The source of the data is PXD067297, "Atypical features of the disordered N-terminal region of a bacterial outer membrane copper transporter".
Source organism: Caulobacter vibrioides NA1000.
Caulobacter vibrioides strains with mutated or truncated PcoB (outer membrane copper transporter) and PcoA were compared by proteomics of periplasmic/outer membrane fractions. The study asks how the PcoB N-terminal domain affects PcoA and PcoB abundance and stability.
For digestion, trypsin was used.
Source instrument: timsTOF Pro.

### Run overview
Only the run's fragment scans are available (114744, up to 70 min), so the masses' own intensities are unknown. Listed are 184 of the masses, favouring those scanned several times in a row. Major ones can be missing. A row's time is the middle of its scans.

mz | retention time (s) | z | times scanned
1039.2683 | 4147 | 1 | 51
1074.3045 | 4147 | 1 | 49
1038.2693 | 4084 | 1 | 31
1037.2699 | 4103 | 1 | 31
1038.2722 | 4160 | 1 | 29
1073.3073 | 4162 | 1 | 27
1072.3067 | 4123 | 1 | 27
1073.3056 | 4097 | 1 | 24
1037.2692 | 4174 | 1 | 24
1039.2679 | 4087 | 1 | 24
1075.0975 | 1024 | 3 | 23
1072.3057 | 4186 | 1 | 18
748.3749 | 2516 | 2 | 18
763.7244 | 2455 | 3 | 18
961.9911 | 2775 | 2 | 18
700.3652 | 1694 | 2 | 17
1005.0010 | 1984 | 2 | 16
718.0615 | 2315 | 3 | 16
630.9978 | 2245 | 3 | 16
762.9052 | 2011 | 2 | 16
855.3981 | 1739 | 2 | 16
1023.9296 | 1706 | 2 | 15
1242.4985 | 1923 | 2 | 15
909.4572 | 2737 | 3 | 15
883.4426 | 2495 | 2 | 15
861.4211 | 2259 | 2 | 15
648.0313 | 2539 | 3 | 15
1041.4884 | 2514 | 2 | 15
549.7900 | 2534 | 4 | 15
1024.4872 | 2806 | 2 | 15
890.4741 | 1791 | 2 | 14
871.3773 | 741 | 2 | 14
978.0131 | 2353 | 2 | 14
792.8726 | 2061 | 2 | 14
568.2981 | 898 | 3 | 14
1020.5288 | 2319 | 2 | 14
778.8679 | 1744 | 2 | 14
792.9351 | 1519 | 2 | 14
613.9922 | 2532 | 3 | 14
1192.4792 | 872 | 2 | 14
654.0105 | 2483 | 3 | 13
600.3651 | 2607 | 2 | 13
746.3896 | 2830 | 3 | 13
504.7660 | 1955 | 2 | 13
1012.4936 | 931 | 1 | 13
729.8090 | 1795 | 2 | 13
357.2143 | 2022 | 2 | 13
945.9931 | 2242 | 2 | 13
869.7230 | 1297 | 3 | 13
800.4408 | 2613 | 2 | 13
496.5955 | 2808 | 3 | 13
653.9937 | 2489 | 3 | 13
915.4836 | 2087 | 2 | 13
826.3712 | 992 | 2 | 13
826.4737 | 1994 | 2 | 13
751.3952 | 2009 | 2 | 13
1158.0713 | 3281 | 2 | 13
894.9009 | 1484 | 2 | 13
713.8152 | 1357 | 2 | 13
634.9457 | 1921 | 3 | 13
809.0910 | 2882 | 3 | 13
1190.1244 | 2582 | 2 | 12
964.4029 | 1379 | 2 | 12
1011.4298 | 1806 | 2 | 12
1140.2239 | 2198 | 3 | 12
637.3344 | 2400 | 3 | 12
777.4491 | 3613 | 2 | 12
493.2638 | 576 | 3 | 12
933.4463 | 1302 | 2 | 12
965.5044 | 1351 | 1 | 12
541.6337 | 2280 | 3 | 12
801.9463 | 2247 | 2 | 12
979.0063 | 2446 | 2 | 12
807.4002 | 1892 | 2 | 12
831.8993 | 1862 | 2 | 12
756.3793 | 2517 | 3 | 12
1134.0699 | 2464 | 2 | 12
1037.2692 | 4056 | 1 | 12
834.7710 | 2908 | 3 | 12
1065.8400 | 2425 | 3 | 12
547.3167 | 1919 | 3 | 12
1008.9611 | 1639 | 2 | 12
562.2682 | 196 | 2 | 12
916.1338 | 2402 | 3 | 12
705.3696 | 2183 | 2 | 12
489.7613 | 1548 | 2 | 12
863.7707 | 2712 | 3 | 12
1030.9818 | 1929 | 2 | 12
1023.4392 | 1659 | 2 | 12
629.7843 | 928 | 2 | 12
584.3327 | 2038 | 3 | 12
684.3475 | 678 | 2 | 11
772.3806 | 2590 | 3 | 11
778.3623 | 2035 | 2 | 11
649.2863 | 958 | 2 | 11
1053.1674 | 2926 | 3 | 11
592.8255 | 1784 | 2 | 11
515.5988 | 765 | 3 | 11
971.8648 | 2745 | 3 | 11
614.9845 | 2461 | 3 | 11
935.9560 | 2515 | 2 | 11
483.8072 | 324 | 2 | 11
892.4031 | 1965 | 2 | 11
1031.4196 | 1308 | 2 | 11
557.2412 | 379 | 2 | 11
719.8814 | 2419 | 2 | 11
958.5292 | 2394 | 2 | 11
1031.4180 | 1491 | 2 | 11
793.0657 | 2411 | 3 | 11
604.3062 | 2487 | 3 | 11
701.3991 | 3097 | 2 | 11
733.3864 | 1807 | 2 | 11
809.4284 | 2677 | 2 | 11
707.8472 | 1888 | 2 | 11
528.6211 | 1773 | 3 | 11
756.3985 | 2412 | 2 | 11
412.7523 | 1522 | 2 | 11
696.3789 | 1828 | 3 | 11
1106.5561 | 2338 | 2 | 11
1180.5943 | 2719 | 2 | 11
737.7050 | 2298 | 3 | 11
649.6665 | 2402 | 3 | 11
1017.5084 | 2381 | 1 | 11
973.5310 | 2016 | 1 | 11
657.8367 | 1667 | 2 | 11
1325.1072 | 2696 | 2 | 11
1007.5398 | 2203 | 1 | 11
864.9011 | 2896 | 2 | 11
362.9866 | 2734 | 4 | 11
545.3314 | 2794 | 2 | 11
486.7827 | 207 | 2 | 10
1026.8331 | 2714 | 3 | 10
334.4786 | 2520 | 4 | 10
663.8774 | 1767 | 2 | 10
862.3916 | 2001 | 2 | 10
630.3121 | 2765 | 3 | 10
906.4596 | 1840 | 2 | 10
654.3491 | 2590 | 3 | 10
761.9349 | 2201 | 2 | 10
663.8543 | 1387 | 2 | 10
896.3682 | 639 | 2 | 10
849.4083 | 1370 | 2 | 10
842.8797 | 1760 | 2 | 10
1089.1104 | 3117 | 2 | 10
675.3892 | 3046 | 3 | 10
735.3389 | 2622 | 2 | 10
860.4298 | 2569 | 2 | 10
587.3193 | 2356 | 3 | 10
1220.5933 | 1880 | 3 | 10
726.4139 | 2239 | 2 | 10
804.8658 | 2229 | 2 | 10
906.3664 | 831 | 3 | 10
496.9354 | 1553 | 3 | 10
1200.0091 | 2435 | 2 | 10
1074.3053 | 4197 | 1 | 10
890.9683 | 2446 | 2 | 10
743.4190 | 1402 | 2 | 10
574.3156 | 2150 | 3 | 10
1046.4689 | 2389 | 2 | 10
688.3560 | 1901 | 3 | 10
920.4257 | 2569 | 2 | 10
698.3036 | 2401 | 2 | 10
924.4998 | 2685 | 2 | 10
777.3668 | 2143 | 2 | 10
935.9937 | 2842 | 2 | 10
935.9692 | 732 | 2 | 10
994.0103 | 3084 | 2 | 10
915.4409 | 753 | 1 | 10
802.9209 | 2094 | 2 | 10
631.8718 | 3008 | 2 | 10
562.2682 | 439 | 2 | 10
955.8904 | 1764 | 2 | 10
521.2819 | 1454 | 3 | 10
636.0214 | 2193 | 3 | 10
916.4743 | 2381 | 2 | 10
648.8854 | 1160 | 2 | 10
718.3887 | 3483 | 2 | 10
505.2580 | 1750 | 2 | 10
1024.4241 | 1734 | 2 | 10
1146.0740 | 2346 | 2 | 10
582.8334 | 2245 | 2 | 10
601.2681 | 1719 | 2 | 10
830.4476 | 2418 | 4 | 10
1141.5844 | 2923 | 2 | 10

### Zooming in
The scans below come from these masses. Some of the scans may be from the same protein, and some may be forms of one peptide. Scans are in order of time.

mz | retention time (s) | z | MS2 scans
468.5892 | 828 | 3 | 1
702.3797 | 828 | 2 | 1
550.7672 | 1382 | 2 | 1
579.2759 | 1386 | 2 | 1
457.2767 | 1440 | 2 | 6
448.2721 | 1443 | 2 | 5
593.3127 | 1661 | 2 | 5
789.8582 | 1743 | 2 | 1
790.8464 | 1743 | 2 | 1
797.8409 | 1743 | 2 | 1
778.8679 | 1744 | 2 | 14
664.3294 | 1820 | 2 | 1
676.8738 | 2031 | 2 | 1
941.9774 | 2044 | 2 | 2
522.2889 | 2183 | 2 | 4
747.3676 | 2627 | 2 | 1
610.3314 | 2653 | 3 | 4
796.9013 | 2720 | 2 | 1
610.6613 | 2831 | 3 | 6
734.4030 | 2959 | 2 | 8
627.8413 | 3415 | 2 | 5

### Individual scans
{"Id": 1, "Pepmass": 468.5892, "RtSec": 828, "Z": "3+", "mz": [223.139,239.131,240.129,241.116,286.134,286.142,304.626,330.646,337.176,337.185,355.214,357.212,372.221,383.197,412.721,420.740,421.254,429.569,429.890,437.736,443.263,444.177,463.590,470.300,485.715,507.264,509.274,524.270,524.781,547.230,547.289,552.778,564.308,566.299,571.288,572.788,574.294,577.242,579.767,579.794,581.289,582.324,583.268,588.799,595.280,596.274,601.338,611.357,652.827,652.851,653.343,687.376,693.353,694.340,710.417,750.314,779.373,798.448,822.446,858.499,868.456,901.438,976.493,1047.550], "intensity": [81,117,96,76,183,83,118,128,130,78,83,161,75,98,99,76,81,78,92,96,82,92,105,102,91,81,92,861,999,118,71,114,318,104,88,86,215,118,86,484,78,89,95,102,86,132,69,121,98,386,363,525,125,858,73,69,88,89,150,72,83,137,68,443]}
Leading candidate: VKEPQKVEW[+3.9949]EK
Certainty: high, 85%
Could also be: none in contention
Annotation: b3 at 357.212, y8 2+ at 524.270, int KVEW[+3.9949] at 547.289, b5-H2O at 564.308, y9-H2O 2+ at 579.794, b5 at 582.324, y9 2+ at 588.799, y4 at 595.280, y10 2+ at 652.851, y5 at 694.340, b6 at 710.417, y6 at 822.446, y8 at 1047.550

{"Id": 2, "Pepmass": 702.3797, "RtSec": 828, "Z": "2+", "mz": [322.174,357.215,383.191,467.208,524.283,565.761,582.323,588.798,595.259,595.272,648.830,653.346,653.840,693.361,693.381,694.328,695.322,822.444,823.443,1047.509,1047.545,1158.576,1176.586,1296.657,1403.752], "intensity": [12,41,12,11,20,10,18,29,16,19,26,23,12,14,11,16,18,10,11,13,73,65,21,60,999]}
Same neutral mass as scan 1, in a different charge state and at about the same time. Recurring here: that scan's b3, b5, y4, y5, y6, y8, y8 2+ and y9 2+.
Leading candidate: VKEPQKVEW[+3.9949]EK
Certainty: high, 85%
Could also be: none in contention
Annotation: b3 at 357.215, y8 2+ at 524.283, b5 at 582.323, y9 2+ at 588.798, y4 at 595.272, precursor-H2O 2+ at 693.381, y5 at 694.328, y6 at 822.444, y8 at 1047.545, y9-H2O at 1158.576, y9 at 1176.586, precursor at 1403.752

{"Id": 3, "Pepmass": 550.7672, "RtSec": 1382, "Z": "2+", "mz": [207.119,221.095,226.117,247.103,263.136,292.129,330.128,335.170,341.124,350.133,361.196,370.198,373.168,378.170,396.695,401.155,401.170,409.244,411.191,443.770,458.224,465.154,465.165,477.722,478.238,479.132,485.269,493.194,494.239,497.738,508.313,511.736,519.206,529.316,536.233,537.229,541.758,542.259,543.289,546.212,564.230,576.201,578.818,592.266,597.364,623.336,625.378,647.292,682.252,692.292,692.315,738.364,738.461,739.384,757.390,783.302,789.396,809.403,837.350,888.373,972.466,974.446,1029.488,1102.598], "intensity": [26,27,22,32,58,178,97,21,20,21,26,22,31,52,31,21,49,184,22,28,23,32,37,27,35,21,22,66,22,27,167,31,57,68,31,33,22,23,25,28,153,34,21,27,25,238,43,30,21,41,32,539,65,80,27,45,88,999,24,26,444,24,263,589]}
Leading candidate: AGYADDVYVK
Certainty: very high, 99%
Could also be: none in contention
Annotation: int VY at 263.136, b3 at 292.129, int DDV at 330.128, int YAD at 350.133, y7-NH3 2+ at 396.695, y3 at 409.244, int DDVY at 493.194, y4 at 508.313, precursor-H2O 2+ at 541.758, precursor-H2O 2+ isotope at 542.259, y5 at 623.336, b7 at 692.292, y6 at 738.364, y7 at 809.403, y8 at 972.466, y9 at 1029.488

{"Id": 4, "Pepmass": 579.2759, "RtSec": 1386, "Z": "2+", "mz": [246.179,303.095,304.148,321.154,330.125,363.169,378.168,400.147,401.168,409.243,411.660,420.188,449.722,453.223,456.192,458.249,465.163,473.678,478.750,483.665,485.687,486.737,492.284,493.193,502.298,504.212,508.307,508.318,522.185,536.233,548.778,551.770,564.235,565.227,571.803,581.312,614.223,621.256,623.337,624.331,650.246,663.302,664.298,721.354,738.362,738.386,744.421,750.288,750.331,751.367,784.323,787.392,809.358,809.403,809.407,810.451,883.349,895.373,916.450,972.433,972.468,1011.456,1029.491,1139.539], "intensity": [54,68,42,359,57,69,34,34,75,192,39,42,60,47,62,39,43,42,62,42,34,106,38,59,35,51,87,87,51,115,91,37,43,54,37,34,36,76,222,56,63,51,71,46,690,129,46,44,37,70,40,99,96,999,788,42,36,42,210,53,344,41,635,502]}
Compared with scan 3, the neutral mass is about 57.02 Da heavier. Recurring here: that scan's y3, y4, y5, y6, y7, y8 and y9.
Leading candidate: GAGYADDVYVK
Certainty: very high, 99%
Could also be: none in contention
Annotation: y2 at 246.179, int AGYA at 363.169, int DVY at 378.168, int ADDV at 401.168, y3 at 409.243, b5 at 420.188, int YADD at 465.163, y8 2+ at 486.737, int DDVY at 493.193, y4 at 508.318, y5 at 623.337, b7 at 650.246, y6-NH3 at 721.354, y6 at 738.362, y7 at 809.403, y8 at 972.468, b10 at 1011.456, y9 at 1029.491

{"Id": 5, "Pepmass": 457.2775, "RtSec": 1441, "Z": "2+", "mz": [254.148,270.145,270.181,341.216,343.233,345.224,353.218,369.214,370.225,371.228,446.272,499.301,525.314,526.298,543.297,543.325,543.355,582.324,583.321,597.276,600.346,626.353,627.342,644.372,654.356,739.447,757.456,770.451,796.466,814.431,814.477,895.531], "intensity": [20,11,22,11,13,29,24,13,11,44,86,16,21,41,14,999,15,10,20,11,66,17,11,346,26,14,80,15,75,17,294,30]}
Leading candidate: VGLTPTAVR
Certainty: very high, 99%
Could also be: none in contention
Annotation: int PTA at 270.145, b3 at 270.181, a4 at 343.233, y3 at 345.224, b4-H2O at 353.218, int GLTP at 369.214, y7-H2O 2+ at 370.225, b4 at 371.228, y4 at 446.272, y5-H2O at 525.314, y5-NH3 at 526.298, y5 at 543.325, y6-NH3 at 627.342, y6 at 644.372, y7 at 757.456, y8-H2O at 796.466, y8 at 814.477

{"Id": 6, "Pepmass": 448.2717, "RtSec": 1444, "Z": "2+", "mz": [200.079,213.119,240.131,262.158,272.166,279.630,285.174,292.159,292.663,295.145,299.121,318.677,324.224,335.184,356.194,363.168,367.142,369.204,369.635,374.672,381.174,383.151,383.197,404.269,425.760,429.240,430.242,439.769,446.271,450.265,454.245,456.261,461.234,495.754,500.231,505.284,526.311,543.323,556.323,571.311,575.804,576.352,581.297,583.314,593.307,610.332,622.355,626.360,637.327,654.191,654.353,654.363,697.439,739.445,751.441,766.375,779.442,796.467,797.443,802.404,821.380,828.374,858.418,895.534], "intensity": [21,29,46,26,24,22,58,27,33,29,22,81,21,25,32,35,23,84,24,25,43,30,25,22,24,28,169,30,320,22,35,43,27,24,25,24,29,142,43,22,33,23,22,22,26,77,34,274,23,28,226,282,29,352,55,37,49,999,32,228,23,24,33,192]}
Compared with scan 5, this peptide measures about 18.01 Da lighter. The peaks in common include scan 5's y4 and y5. Shifted by that mass: that scan's y6 to 626.360, y7 to 739.445, y8 to 796.467.
Leading candidate: VGLT[-18.0106]PTAVR
Certainty: high, 90%
Could also be: none in contention
Annotation: y5 2+ at 272.166, y4-NH3 at 429.240, y4 at 446.271, y5 at 543.323, b7 at 622.355, y6 at 626.360, y7 at 739.445, y8-NH3 at 779.442, y8 at 796.467, precursor at 895.534

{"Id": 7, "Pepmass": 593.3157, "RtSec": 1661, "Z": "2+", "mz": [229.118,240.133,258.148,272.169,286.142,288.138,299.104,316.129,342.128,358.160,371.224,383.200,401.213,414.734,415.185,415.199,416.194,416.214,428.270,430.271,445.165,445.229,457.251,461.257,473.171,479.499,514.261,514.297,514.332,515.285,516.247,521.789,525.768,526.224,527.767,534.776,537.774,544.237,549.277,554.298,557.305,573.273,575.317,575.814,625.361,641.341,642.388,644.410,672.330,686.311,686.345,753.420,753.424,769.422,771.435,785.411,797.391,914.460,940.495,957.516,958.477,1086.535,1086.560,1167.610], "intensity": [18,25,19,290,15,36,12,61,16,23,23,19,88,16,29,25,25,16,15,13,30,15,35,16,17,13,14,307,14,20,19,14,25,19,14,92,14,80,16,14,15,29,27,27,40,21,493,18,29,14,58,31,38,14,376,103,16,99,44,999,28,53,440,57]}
Leading candidate: VEWEKLEPR
Certainty: very high, 99%
Could also be: none in contention
Annotation: b2 at 229.118, y2 at 272.169, int EW at 316.129, y3-H2O at 383.200, y3 at 401.213, b3 at 415.199, y4 at 514.297, a4 at 516.247, b4-H2O at 526.224, y8-H2O 2+ at 534.776, b4 at 544.237, int WEKL at 557.305, y5-NH3 at 625.361, y5 at 642.388, b5 at 672.330, y6-H2O at 753.424, y6 at 771.435, b6 at 785.411, b7 at 914.460, y7-NH3 at 940.495, y7 at 957.516, y8 at 1086.560

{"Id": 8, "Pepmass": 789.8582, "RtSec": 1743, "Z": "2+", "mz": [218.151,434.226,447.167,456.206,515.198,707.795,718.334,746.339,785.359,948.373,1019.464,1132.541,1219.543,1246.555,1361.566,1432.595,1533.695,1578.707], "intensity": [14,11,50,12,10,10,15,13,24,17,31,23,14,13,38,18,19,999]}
Leading candidate: SGC[+57.0215]AAIAYETVTDAK and a sodium ion in place of a proton (+21.982 Da), position not fixed by the fragments
Certainty: high, 90%
Could also be: none in contention
Annotation: y2 at 218.151, y4 at 434.226, b5 at 447.167, y14 2+ at 746.339, y7 at 785.359, y9 at 1019.464, y10 at 1132.541, b12 at 1246.555, b13 at 1361.566, b14 at 1432.595, precursor at 1578.707

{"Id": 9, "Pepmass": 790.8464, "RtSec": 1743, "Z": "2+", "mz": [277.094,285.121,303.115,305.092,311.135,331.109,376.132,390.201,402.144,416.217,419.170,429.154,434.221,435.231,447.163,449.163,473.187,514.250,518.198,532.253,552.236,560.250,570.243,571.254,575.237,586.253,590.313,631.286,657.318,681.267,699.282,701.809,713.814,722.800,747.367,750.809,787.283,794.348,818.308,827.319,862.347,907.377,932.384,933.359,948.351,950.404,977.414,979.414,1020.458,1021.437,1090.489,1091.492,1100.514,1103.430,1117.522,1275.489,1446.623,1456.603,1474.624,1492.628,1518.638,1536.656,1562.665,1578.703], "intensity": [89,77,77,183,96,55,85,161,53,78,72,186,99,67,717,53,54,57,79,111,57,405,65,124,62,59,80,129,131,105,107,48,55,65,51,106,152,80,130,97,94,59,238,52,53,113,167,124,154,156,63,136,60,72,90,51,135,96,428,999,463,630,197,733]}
Compared with scan 8, the neutral mass is about 1.98 Da heavier. The peaks in common include scan 8's b5 and y4. Shifted by that mass: scan 8's y9 to 1021.437.
Leading candidate: SGC[+57.0215]AAIAYETVTDAK and an aluminium ion in place of three protons (+23.958 Da), position not fixed by the fragments
Certainty: high, 90%
Could also be: none in contention
Annotation: a3 at 277.094, b3 at 305.092, b4 at 376.132, y4-H2O at 416.217, a5 at 419.170, b5-H2O at 429.154, y4 at 434.221, b5 at 447.163, a6 at 532.253, b6 at 560.250, b7 at 631.286, b8 at 794.348, y8-H2O at 932.384, y8 at 950.404, y9 at 1021.437

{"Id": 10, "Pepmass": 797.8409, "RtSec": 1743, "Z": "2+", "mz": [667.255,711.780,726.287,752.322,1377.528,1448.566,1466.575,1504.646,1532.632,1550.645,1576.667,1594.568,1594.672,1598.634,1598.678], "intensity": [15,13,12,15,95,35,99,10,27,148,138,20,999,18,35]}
Leading candidate: unknown

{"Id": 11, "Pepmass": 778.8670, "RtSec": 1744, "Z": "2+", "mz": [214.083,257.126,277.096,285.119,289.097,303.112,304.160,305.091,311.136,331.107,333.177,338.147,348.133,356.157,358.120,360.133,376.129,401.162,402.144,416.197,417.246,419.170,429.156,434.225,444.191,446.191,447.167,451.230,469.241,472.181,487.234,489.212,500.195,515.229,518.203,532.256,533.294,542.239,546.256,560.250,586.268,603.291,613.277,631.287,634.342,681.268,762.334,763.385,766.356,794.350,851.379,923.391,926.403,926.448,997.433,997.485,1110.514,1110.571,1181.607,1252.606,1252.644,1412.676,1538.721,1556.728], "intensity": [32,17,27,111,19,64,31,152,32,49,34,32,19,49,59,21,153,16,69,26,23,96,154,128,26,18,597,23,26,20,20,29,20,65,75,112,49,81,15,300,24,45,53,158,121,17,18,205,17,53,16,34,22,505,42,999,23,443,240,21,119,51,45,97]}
Compared with scan 8, the neutral mass is about 21.98 Da lighter. Recurring here: that scan's b5 and y4. Shifted by that mass: that scan's y7 to 763.385, y9 to 997.485, y10 to 1110.571.
Leading candidate: SGC[+57.0215]AAIAYETVTDAK
Certainty: very high, 99%
Could also be: none in contention
Annotation: a3 at 277.096, int GC[+57.0215]A at 289.097, int C[+57.0215]AA at 303.112, b3 at 305.091, y3 at 333.177, a4 at 348.133, b4-H2O at 358.120, int GC[+57.0215]AA at 360.133, b4 at 376.129, int C[+57.0215]AAI at 416.197, a5 at 419.170, b5-H2O at 429.156, y4 at 434.225, b5 at 447.167, a6 at 532.256, y5 at 533.294, b6-H2O at 542.239, b6 at 560.250, a7 at 603.291, b7-H2O at 613.277, b7 at 631.287, y6 at 634.342, y7 at 763.385, a8 at 766.356, b8 at 794.350, b9 at 923.391, y8 at 926.448, y9 at 997.485, y10 at 1110.571, y11 at 1181.607, y12 at 1252.644, y13 at 1412.676, precursor at 1556.728

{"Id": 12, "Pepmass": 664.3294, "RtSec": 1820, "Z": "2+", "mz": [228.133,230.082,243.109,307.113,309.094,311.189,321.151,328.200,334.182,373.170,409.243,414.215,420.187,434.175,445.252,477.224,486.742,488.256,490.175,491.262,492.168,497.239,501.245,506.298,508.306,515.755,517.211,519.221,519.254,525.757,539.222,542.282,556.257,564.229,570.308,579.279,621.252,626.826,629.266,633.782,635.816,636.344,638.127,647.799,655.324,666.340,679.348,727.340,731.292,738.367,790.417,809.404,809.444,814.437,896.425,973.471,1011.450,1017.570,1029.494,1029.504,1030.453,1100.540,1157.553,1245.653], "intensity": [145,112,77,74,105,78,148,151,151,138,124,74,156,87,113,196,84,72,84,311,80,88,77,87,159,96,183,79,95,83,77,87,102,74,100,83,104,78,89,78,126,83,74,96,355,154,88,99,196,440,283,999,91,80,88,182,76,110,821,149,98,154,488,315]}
Against scan 4, this peptide measures about 170.11 Da heavier. The peaks in common include that scan's y3, y4, y6, y7, y8 2+ and y9.
Leading candidate: GLGAGYADDVYVK
Certainty: very high, 99%
Could also be: none in contention
Annotation: b3 at 228.133, y3 at 409.243, y8 2+ at 486.742, a6 at 491.262, b6-H2O at 501.245, y4 at 508.306, b6 at 519.254, y11 2+ at 579.279, y12-H2O 2+ at 626.826, y12 2+ at 635.816, precursor-H2O 2+ at 655.324, y6 at 738.367, y7 at 809.404, y9 at 1029.494, y10 at 1100.540, y11 at 1157.553

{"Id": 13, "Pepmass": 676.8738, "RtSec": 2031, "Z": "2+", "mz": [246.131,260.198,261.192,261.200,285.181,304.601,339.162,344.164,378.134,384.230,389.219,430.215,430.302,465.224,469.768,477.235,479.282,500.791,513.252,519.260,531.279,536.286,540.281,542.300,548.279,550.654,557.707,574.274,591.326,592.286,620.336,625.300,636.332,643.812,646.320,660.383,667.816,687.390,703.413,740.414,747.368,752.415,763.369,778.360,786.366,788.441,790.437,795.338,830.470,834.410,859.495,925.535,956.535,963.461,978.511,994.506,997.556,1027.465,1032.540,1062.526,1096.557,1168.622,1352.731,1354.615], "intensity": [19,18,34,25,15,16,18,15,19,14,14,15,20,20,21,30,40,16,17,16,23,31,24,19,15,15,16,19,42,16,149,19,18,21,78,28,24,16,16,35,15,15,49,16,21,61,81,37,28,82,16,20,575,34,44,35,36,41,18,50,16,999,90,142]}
Leading candidate: LAPDPAQTEGLLK
Certainty: very high, 99%
Could also be: none in contention
Annotation: y2 at 260.198, y4 at 430.302, y9-H2O 2+ at 469.768, y10 2+ at 536.286, y12 2+ at 620.336, y6 at 660.383, y7 at 788.441, y8 at 859.495, y9 at 956.535, b10-NH3 at 963.461, y11 at 1168.622

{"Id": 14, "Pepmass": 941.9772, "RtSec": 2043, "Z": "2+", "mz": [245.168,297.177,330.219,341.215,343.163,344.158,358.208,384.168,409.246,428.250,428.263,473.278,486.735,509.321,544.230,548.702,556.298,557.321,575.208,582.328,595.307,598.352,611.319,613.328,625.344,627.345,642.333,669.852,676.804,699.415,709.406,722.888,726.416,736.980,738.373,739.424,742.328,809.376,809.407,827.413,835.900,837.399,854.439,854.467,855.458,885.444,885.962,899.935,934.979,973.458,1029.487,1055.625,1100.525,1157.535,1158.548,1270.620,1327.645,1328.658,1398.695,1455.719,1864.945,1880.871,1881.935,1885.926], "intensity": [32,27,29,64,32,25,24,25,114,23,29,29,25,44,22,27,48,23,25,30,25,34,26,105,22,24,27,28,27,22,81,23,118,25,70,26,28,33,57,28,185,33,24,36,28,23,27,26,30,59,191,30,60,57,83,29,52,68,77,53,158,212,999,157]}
Compared with scan 12, this peptide measures about 555.30 Da heavier. Recurring here: scan 12's y3, y6, y7, y9, y10 and y11.
Leading candidate: IVQSGAGLGAGYADDVYVK
Certainty: very high, 99%
Could also be: none in contention
Annotation: b3 at 341.215, int QSGA at 344.158, y3 at 409.246, b4 at 428.250, b6 at 556.298, b7 at 613.328, b8 at 726.416, y6 at 738.373, y7 at 809.407, y17 2+ at 835.900, b10 at 854.467, y18 2+ at 885.444, y9 at 1029.487, y10 at 1100.525, y11 at 1157.535, y12 at 1270.620, y13 at 1327.645, y13 isotope at 1328.658, y14 at 1398.695, y15 at 1455.719

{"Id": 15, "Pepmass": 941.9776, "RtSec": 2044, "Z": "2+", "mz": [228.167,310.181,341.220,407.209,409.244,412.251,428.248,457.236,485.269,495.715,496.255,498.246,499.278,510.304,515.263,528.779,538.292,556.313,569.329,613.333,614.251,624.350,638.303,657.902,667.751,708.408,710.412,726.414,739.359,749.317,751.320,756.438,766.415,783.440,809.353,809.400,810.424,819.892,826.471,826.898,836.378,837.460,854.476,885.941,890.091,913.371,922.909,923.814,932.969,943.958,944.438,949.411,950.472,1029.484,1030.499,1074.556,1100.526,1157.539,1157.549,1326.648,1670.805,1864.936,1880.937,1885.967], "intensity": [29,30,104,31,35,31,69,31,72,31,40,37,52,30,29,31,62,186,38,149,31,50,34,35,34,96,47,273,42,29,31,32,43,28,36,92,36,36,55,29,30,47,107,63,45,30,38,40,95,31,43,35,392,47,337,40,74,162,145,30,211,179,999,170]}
The same precursor as scan 14 and at about the same time. Recurring here: that scan's b7, b8, b10, y3, y7, y9, y10 and y11.
Leading candidate: IVQSGAGLGAGYADDVYVK
Certainty: very high, 99%
Could also be: none in contention
Annotation: b3 at 341.220, y3 at 409.244, b4 at 428.248, b5 at 485.269, b6-H2O at 538.292, b6 at 556.313, b7 at 613.333, b8-H2O at 708.408, b8 at 726.414, b9-NH3 at 766.415, b9 at 783.440, y7 at 809.400, y17-H2O 2+ at 826.898, b10-NH3 at 837.460, b10 at 854.476, precursor-H2O 2+ at 932.969, y9 at 1029.484, b12 at 1074.556, y10 at 1100.526, y11 at 1157.549, y17 at 1670.805

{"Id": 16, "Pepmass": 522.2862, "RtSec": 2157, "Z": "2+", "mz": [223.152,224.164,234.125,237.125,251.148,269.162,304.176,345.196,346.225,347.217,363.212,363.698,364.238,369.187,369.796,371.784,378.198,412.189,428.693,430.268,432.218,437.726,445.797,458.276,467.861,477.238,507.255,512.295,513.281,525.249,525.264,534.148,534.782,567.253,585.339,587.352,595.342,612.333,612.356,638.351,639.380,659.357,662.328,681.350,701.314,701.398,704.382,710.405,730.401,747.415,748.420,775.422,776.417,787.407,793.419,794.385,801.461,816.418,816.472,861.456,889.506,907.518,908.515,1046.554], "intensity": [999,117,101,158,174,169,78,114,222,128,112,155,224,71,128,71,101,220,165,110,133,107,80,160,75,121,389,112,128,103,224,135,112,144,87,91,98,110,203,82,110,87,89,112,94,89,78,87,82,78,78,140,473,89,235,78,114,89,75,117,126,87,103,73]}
Leading candidate: HILFTYLH
Certainty: high, 85%
Could also be: none in contention
Annotation: a2 at 223.152, b2 at 251.148, y2 at 269.162, b3-H2O at 346.225, b3 at 364.238, int FTY at 412.189, y3 at 432.218, precursor-H2O 2+ at 513.281, b5 at 612.356, y5-H2O at 662.328, b6 at 775.422, y6 at 793.419

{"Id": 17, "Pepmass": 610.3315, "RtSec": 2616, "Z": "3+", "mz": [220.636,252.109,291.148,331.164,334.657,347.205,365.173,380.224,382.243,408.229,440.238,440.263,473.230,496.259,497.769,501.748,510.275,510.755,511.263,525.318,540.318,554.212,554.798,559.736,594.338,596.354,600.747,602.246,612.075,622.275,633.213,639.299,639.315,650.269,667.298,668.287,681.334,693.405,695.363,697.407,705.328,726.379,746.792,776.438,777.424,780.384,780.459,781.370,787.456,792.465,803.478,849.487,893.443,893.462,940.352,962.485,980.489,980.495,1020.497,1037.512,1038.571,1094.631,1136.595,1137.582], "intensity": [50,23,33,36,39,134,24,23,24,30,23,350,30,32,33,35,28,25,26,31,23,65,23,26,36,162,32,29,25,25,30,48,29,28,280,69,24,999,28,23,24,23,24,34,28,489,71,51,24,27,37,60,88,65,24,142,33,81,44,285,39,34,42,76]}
Leading candidate: HNGGMGLLLSGVPGVPPAR
Certainty: very high, 99%
Could also be: none in contention
Annotation: y4 2+ at 220.636, b2 at 252.109, y7 2+ at 347.205, y4 at 440.263, b11-NH3 2+ at 510.755, y11 2+ at 525.318, b6 at 554.212, y6 at 596.354, a7 at 639.299, b7-NH3 at 650.269, b7 at 667.298, y7 at 693.405, b15 2+ at 695.363, b8 at 780.384, y8 at 792.465, y9 at 849.487, b9 at 893.462, b10-H2O at 962.485, b10 at 980.495, b11-NH3 at 1020.497, b11 at 1037.512, b12 at 1136.595

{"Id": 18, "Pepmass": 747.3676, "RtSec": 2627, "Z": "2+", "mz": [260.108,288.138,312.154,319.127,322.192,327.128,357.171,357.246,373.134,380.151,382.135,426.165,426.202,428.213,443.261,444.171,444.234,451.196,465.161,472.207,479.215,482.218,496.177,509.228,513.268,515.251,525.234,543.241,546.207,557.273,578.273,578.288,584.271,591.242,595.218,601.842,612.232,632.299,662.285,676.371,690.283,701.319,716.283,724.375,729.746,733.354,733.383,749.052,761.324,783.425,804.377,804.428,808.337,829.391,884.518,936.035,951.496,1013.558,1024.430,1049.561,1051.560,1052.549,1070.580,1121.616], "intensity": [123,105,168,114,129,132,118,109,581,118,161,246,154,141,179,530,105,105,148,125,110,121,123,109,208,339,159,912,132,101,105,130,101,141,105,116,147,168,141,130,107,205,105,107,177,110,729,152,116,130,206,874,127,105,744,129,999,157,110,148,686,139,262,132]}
Leading candidate: ADADAVFAGADMIVK
Certainty: high, 90%
Could also be: none in contention
Annotation: b4 at 373.134, b5-H2O at 426.165, b5 at 444.171, b6-H2O at 525.234, b6 at 543.241, y6 at 676.371, y7 at 733.383, y8 at 804.428, y9 at 951.496, y11 at 1121.616

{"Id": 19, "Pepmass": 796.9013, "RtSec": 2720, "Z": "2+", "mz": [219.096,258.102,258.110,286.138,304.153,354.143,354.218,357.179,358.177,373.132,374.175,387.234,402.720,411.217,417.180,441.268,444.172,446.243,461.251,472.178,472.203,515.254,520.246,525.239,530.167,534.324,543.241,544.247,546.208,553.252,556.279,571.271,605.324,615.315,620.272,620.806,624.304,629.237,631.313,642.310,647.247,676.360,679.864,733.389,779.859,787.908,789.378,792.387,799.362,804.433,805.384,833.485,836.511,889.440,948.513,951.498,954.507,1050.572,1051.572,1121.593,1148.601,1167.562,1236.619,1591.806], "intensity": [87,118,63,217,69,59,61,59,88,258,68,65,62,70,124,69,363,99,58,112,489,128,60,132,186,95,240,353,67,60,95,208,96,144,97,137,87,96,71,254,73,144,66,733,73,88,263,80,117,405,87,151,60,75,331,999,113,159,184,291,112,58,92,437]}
Relative to scan 18, the neutral mass is about 99.07 Da heavier. Recurring here: scan 18's y6, y7, y8, y9 and y11. Moved by the same mass: scan 18's b4 to 472.203 (b5 here), b5 to 543.241 (b6 here), b6 to 642.310 (b7 here).
Leading candidate: VADADAVFAGADMIVK
Certainty: very high, 99%
Could also be: none in contention
Annotation: int ADA at 258.110, b3 at 286.138, b4 at 357.179, y8 2+ at 402.720, b5 at 472.203, b6-H2O at 525.239, b6 at 543.241, y5 at 605.324, b7-H2O at 624.304, b7 at 642.310, y6 at 676.360, y7 at 733.389, precursor-H2O 2+ at 787.908, b8 at 789.378, y8 at 804.433, y9 at 951.498, y10 at 1050.572, y10 isotope at 1051.572, y11 at 1121.593, y12 at 1236.619

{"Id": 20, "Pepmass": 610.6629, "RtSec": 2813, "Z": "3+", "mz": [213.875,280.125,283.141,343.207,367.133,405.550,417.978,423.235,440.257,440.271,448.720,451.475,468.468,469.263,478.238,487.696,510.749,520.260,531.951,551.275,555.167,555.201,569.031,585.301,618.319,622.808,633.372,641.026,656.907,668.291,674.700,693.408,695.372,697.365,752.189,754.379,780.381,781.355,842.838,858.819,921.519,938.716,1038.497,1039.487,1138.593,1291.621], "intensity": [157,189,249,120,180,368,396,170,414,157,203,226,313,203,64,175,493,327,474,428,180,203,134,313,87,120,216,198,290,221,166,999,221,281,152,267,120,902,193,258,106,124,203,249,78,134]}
Against scan 17, this peptide measures about 0.99 Da heavier. Shared peaks include that scan's y4 and y7. Moved by the same mass: scan 17's b6 to 555.201, b7 to 668.291, b11 to 1038.497.
Leading candidate: HN[+0.9840]GGMGLLLSGVPGVPPAR
Certainty: high, 95%
Could also be: none in contention
Annotation: y3 at 343.207, b4 at 367.133, y4-NH3 at 423.235, y4 at 440.257, b11-H2O 2+ at 510.749, b6 at 555.201, b7 at 668.291, y7 at 693.408, b8 at 781.355, b11 at 1038.497, b14 at 1291.621

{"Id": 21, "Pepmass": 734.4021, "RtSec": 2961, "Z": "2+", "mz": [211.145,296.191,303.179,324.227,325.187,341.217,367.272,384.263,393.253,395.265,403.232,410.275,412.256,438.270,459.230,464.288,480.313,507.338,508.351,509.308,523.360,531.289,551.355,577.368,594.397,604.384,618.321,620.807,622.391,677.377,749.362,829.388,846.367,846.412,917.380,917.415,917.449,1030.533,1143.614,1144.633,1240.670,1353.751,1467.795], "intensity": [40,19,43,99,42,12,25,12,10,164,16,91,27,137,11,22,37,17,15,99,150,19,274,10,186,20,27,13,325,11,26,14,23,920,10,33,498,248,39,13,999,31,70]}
Leading candidate: GGLPLLAPMSEVAGR
Certainty: very high, 99%
Could also be: none in contention
Annotation: int LP at 211.145, y3 at 303.179, int LPL at 324.227, b4 at 325.187, int PLLA at 395.265, a5 at 410.275, b5 at 438.270, y9 2+ at 459.230, a6 at 523.360, y5 at 531.289, b6 at 551.355, a7 at 594.397, b7-H2O at 604.384, y6 at 618.321, b7 at 622.391, y13 2+ at 677.377, y7 at 749.362, y8-NH3 at 829.388, y8 at 846.412, y9 at 917.449, y10 at 1030.533, y11 at 1143.614, y12 at 1240.670, y13 at 1353.751, precursor at 1467.795

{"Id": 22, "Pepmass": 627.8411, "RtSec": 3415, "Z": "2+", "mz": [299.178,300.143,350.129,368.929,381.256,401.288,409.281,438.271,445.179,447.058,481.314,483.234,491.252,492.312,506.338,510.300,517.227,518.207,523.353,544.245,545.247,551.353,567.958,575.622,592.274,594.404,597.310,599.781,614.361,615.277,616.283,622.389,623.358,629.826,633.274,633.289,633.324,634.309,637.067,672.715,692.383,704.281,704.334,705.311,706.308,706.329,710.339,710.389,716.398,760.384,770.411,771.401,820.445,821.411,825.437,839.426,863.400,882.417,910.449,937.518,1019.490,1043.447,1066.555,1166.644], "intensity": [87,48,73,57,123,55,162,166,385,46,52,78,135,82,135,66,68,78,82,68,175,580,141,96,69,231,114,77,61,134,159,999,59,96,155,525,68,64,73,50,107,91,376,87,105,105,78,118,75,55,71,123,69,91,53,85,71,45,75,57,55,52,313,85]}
Against scan 21, the neutral mass is about 213.12 Da lighter. Shared peaks include that scan's b5, b6 and b7. Moved by the same mass: that scan's y8 to 633.289 (y6 here).
Leading candidate: GGLPLLAPMSEVA
Certainty: high, 85%
Could also be: none in contention
Annotation: b5 at 438.271, int PLLAP at 492.312, int PMSEV at 544.245, b6 at 551.353, y6-H2O at 615.277, b7 at 622.389, int PLLAPM at 623.358, y6 at 633.289, b10 at 937.518, b11 at 1066.555

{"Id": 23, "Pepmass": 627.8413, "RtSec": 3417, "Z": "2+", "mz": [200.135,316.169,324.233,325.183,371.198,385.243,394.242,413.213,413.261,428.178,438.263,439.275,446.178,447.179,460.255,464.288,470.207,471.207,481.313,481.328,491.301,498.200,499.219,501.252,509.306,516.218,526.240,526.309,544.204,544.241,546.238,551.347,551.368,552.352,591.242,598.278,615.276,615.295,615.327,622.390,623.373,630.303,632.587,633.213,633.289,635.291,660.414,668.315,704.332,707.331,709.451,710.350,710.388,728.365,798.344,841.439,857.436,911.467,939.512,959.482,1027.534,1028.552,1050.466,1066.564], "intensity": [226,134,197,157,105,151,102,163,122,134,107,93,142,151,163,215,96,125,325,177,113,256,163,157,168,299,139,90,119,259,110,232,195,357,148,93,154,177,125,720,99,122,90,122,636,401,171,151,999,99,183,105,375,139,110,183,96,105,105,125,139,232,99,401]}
The same precursor as scan 22 and at about the same time. Shared peaks include that scan's b5, b6, b7, b11 and y6.
Leading candidate: GGLPLLAPMSEVA
Certainty: very high, 99%
Could also be: none in contention
Annotation: a3 at 200.135, b4 at 325.183, b5 at 438.263, int PMSEV at 544.241, b6 at 551.347, y6-H2O at 615.276, b7 at 622.390, y6 at 633.289, y7 at 704.332, y10 at 1027.534, b11 at 1066.564

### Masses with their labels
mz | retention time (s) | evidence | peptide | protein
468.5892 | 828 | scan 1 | VKEPQKVEW[+3.9949]EK | Alanine dehydrogenase (A0A0H3CC84)
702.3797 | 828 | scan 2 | VKEPQKVEW[+3.9949]EK | Alanine dehydrogenase (A0A0H3CC84)
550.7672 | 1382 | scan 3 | AGYADDVYVK | Alanine dehydrogenase (A0A0H3CC84)
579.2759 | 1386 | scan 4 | GAGYADDVYVK | Alanine dehydrogenase (A0A0H3CC84)
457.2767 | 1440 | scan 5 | VGLTPTAVR | Alanine dehydrogenase (A0A0H3CC84)
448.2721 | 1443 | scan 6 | VGLT[-18.0106]PTAVR | Alanine dehydrogenase (A0A0H3CC84)
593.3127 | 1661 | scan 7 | VEWEKLEPR | Alanine dehydrogenase (A0A0H3CC84)
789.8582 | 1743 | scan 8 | SGC[+57.0215]AAIAYETVTDAK with a sodium ion in place of a proton (+21.982 Da); the site is not settled | Alanine dehydrogenase (A0A0H3CC84)
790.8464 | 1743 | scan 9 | SGC[+57.0215]AAIAYETVTDAK, carrying an aluminium ion in place of three protons (+23.958 Da) at an undetermined site | Alanine dehydrogenase (A0A0H3CC84)
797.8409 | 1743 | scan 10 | unassigned | -
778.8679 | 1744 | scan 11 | SGC[+57.0215]AAIAYETVTDAK | Alanine dehydrogenase (A0A0H3CC84)
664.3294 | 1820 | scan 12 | GLGAGYADDVYVK | Alanine dehydrogenase (A0A0H3CC84)
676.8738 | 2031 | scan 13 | LAPDPAQTEGLLK | Alanine dehydrogenase (A0A0H3CC84)
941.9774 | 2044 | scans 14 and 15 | IVQSGAGLGAGYADDVYVK | Alanine dehydrogenase (A0A0H3CC84)
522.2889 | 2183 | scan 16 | HILFTYLH | Alanine dehydrogenase (A0A0H3CC84)
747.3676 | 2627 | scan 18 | ADADAVFAGADMIVK | Alanine dehydrogenase (A0A0H3CC84)
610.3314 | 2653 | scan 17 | HNGGMGLLLSGVPGVPPAR | Alanine dehydrogenase (A0A0H3CC84)
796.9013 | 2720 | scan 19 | VADADAVFAGADMIVK | Alanine dehydrogenase (A0A0H3CC84)
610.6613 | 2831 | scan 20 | HN[+0.9840]GGMGLLLSGVPGVPPAR | Alanine dehydrogenase (A0A0H3CC84)
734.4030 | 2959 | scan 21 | GGLPLLAPMSEVAGR | Alanine dehydrogenase (A0A0H3CC84)
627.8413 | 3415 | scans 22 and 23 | GGLPLLAPMSEVA | Alanine dehydrogenase (A0A0H3CC84)

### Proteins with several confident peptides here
- Scans 1, 2, 3, 4, 5, 6, 7, 8, 9, 11, 12, 13, 14, 15, 16, 17, 18, 19, 20, 21, 22 and 23: 15 peptides of Alanine dehydrogenase (CCNA_03689, A0A0H3CC84). These scans cover residues 16-24, 34-52, 58-139 and 152-170 of its 370 residues.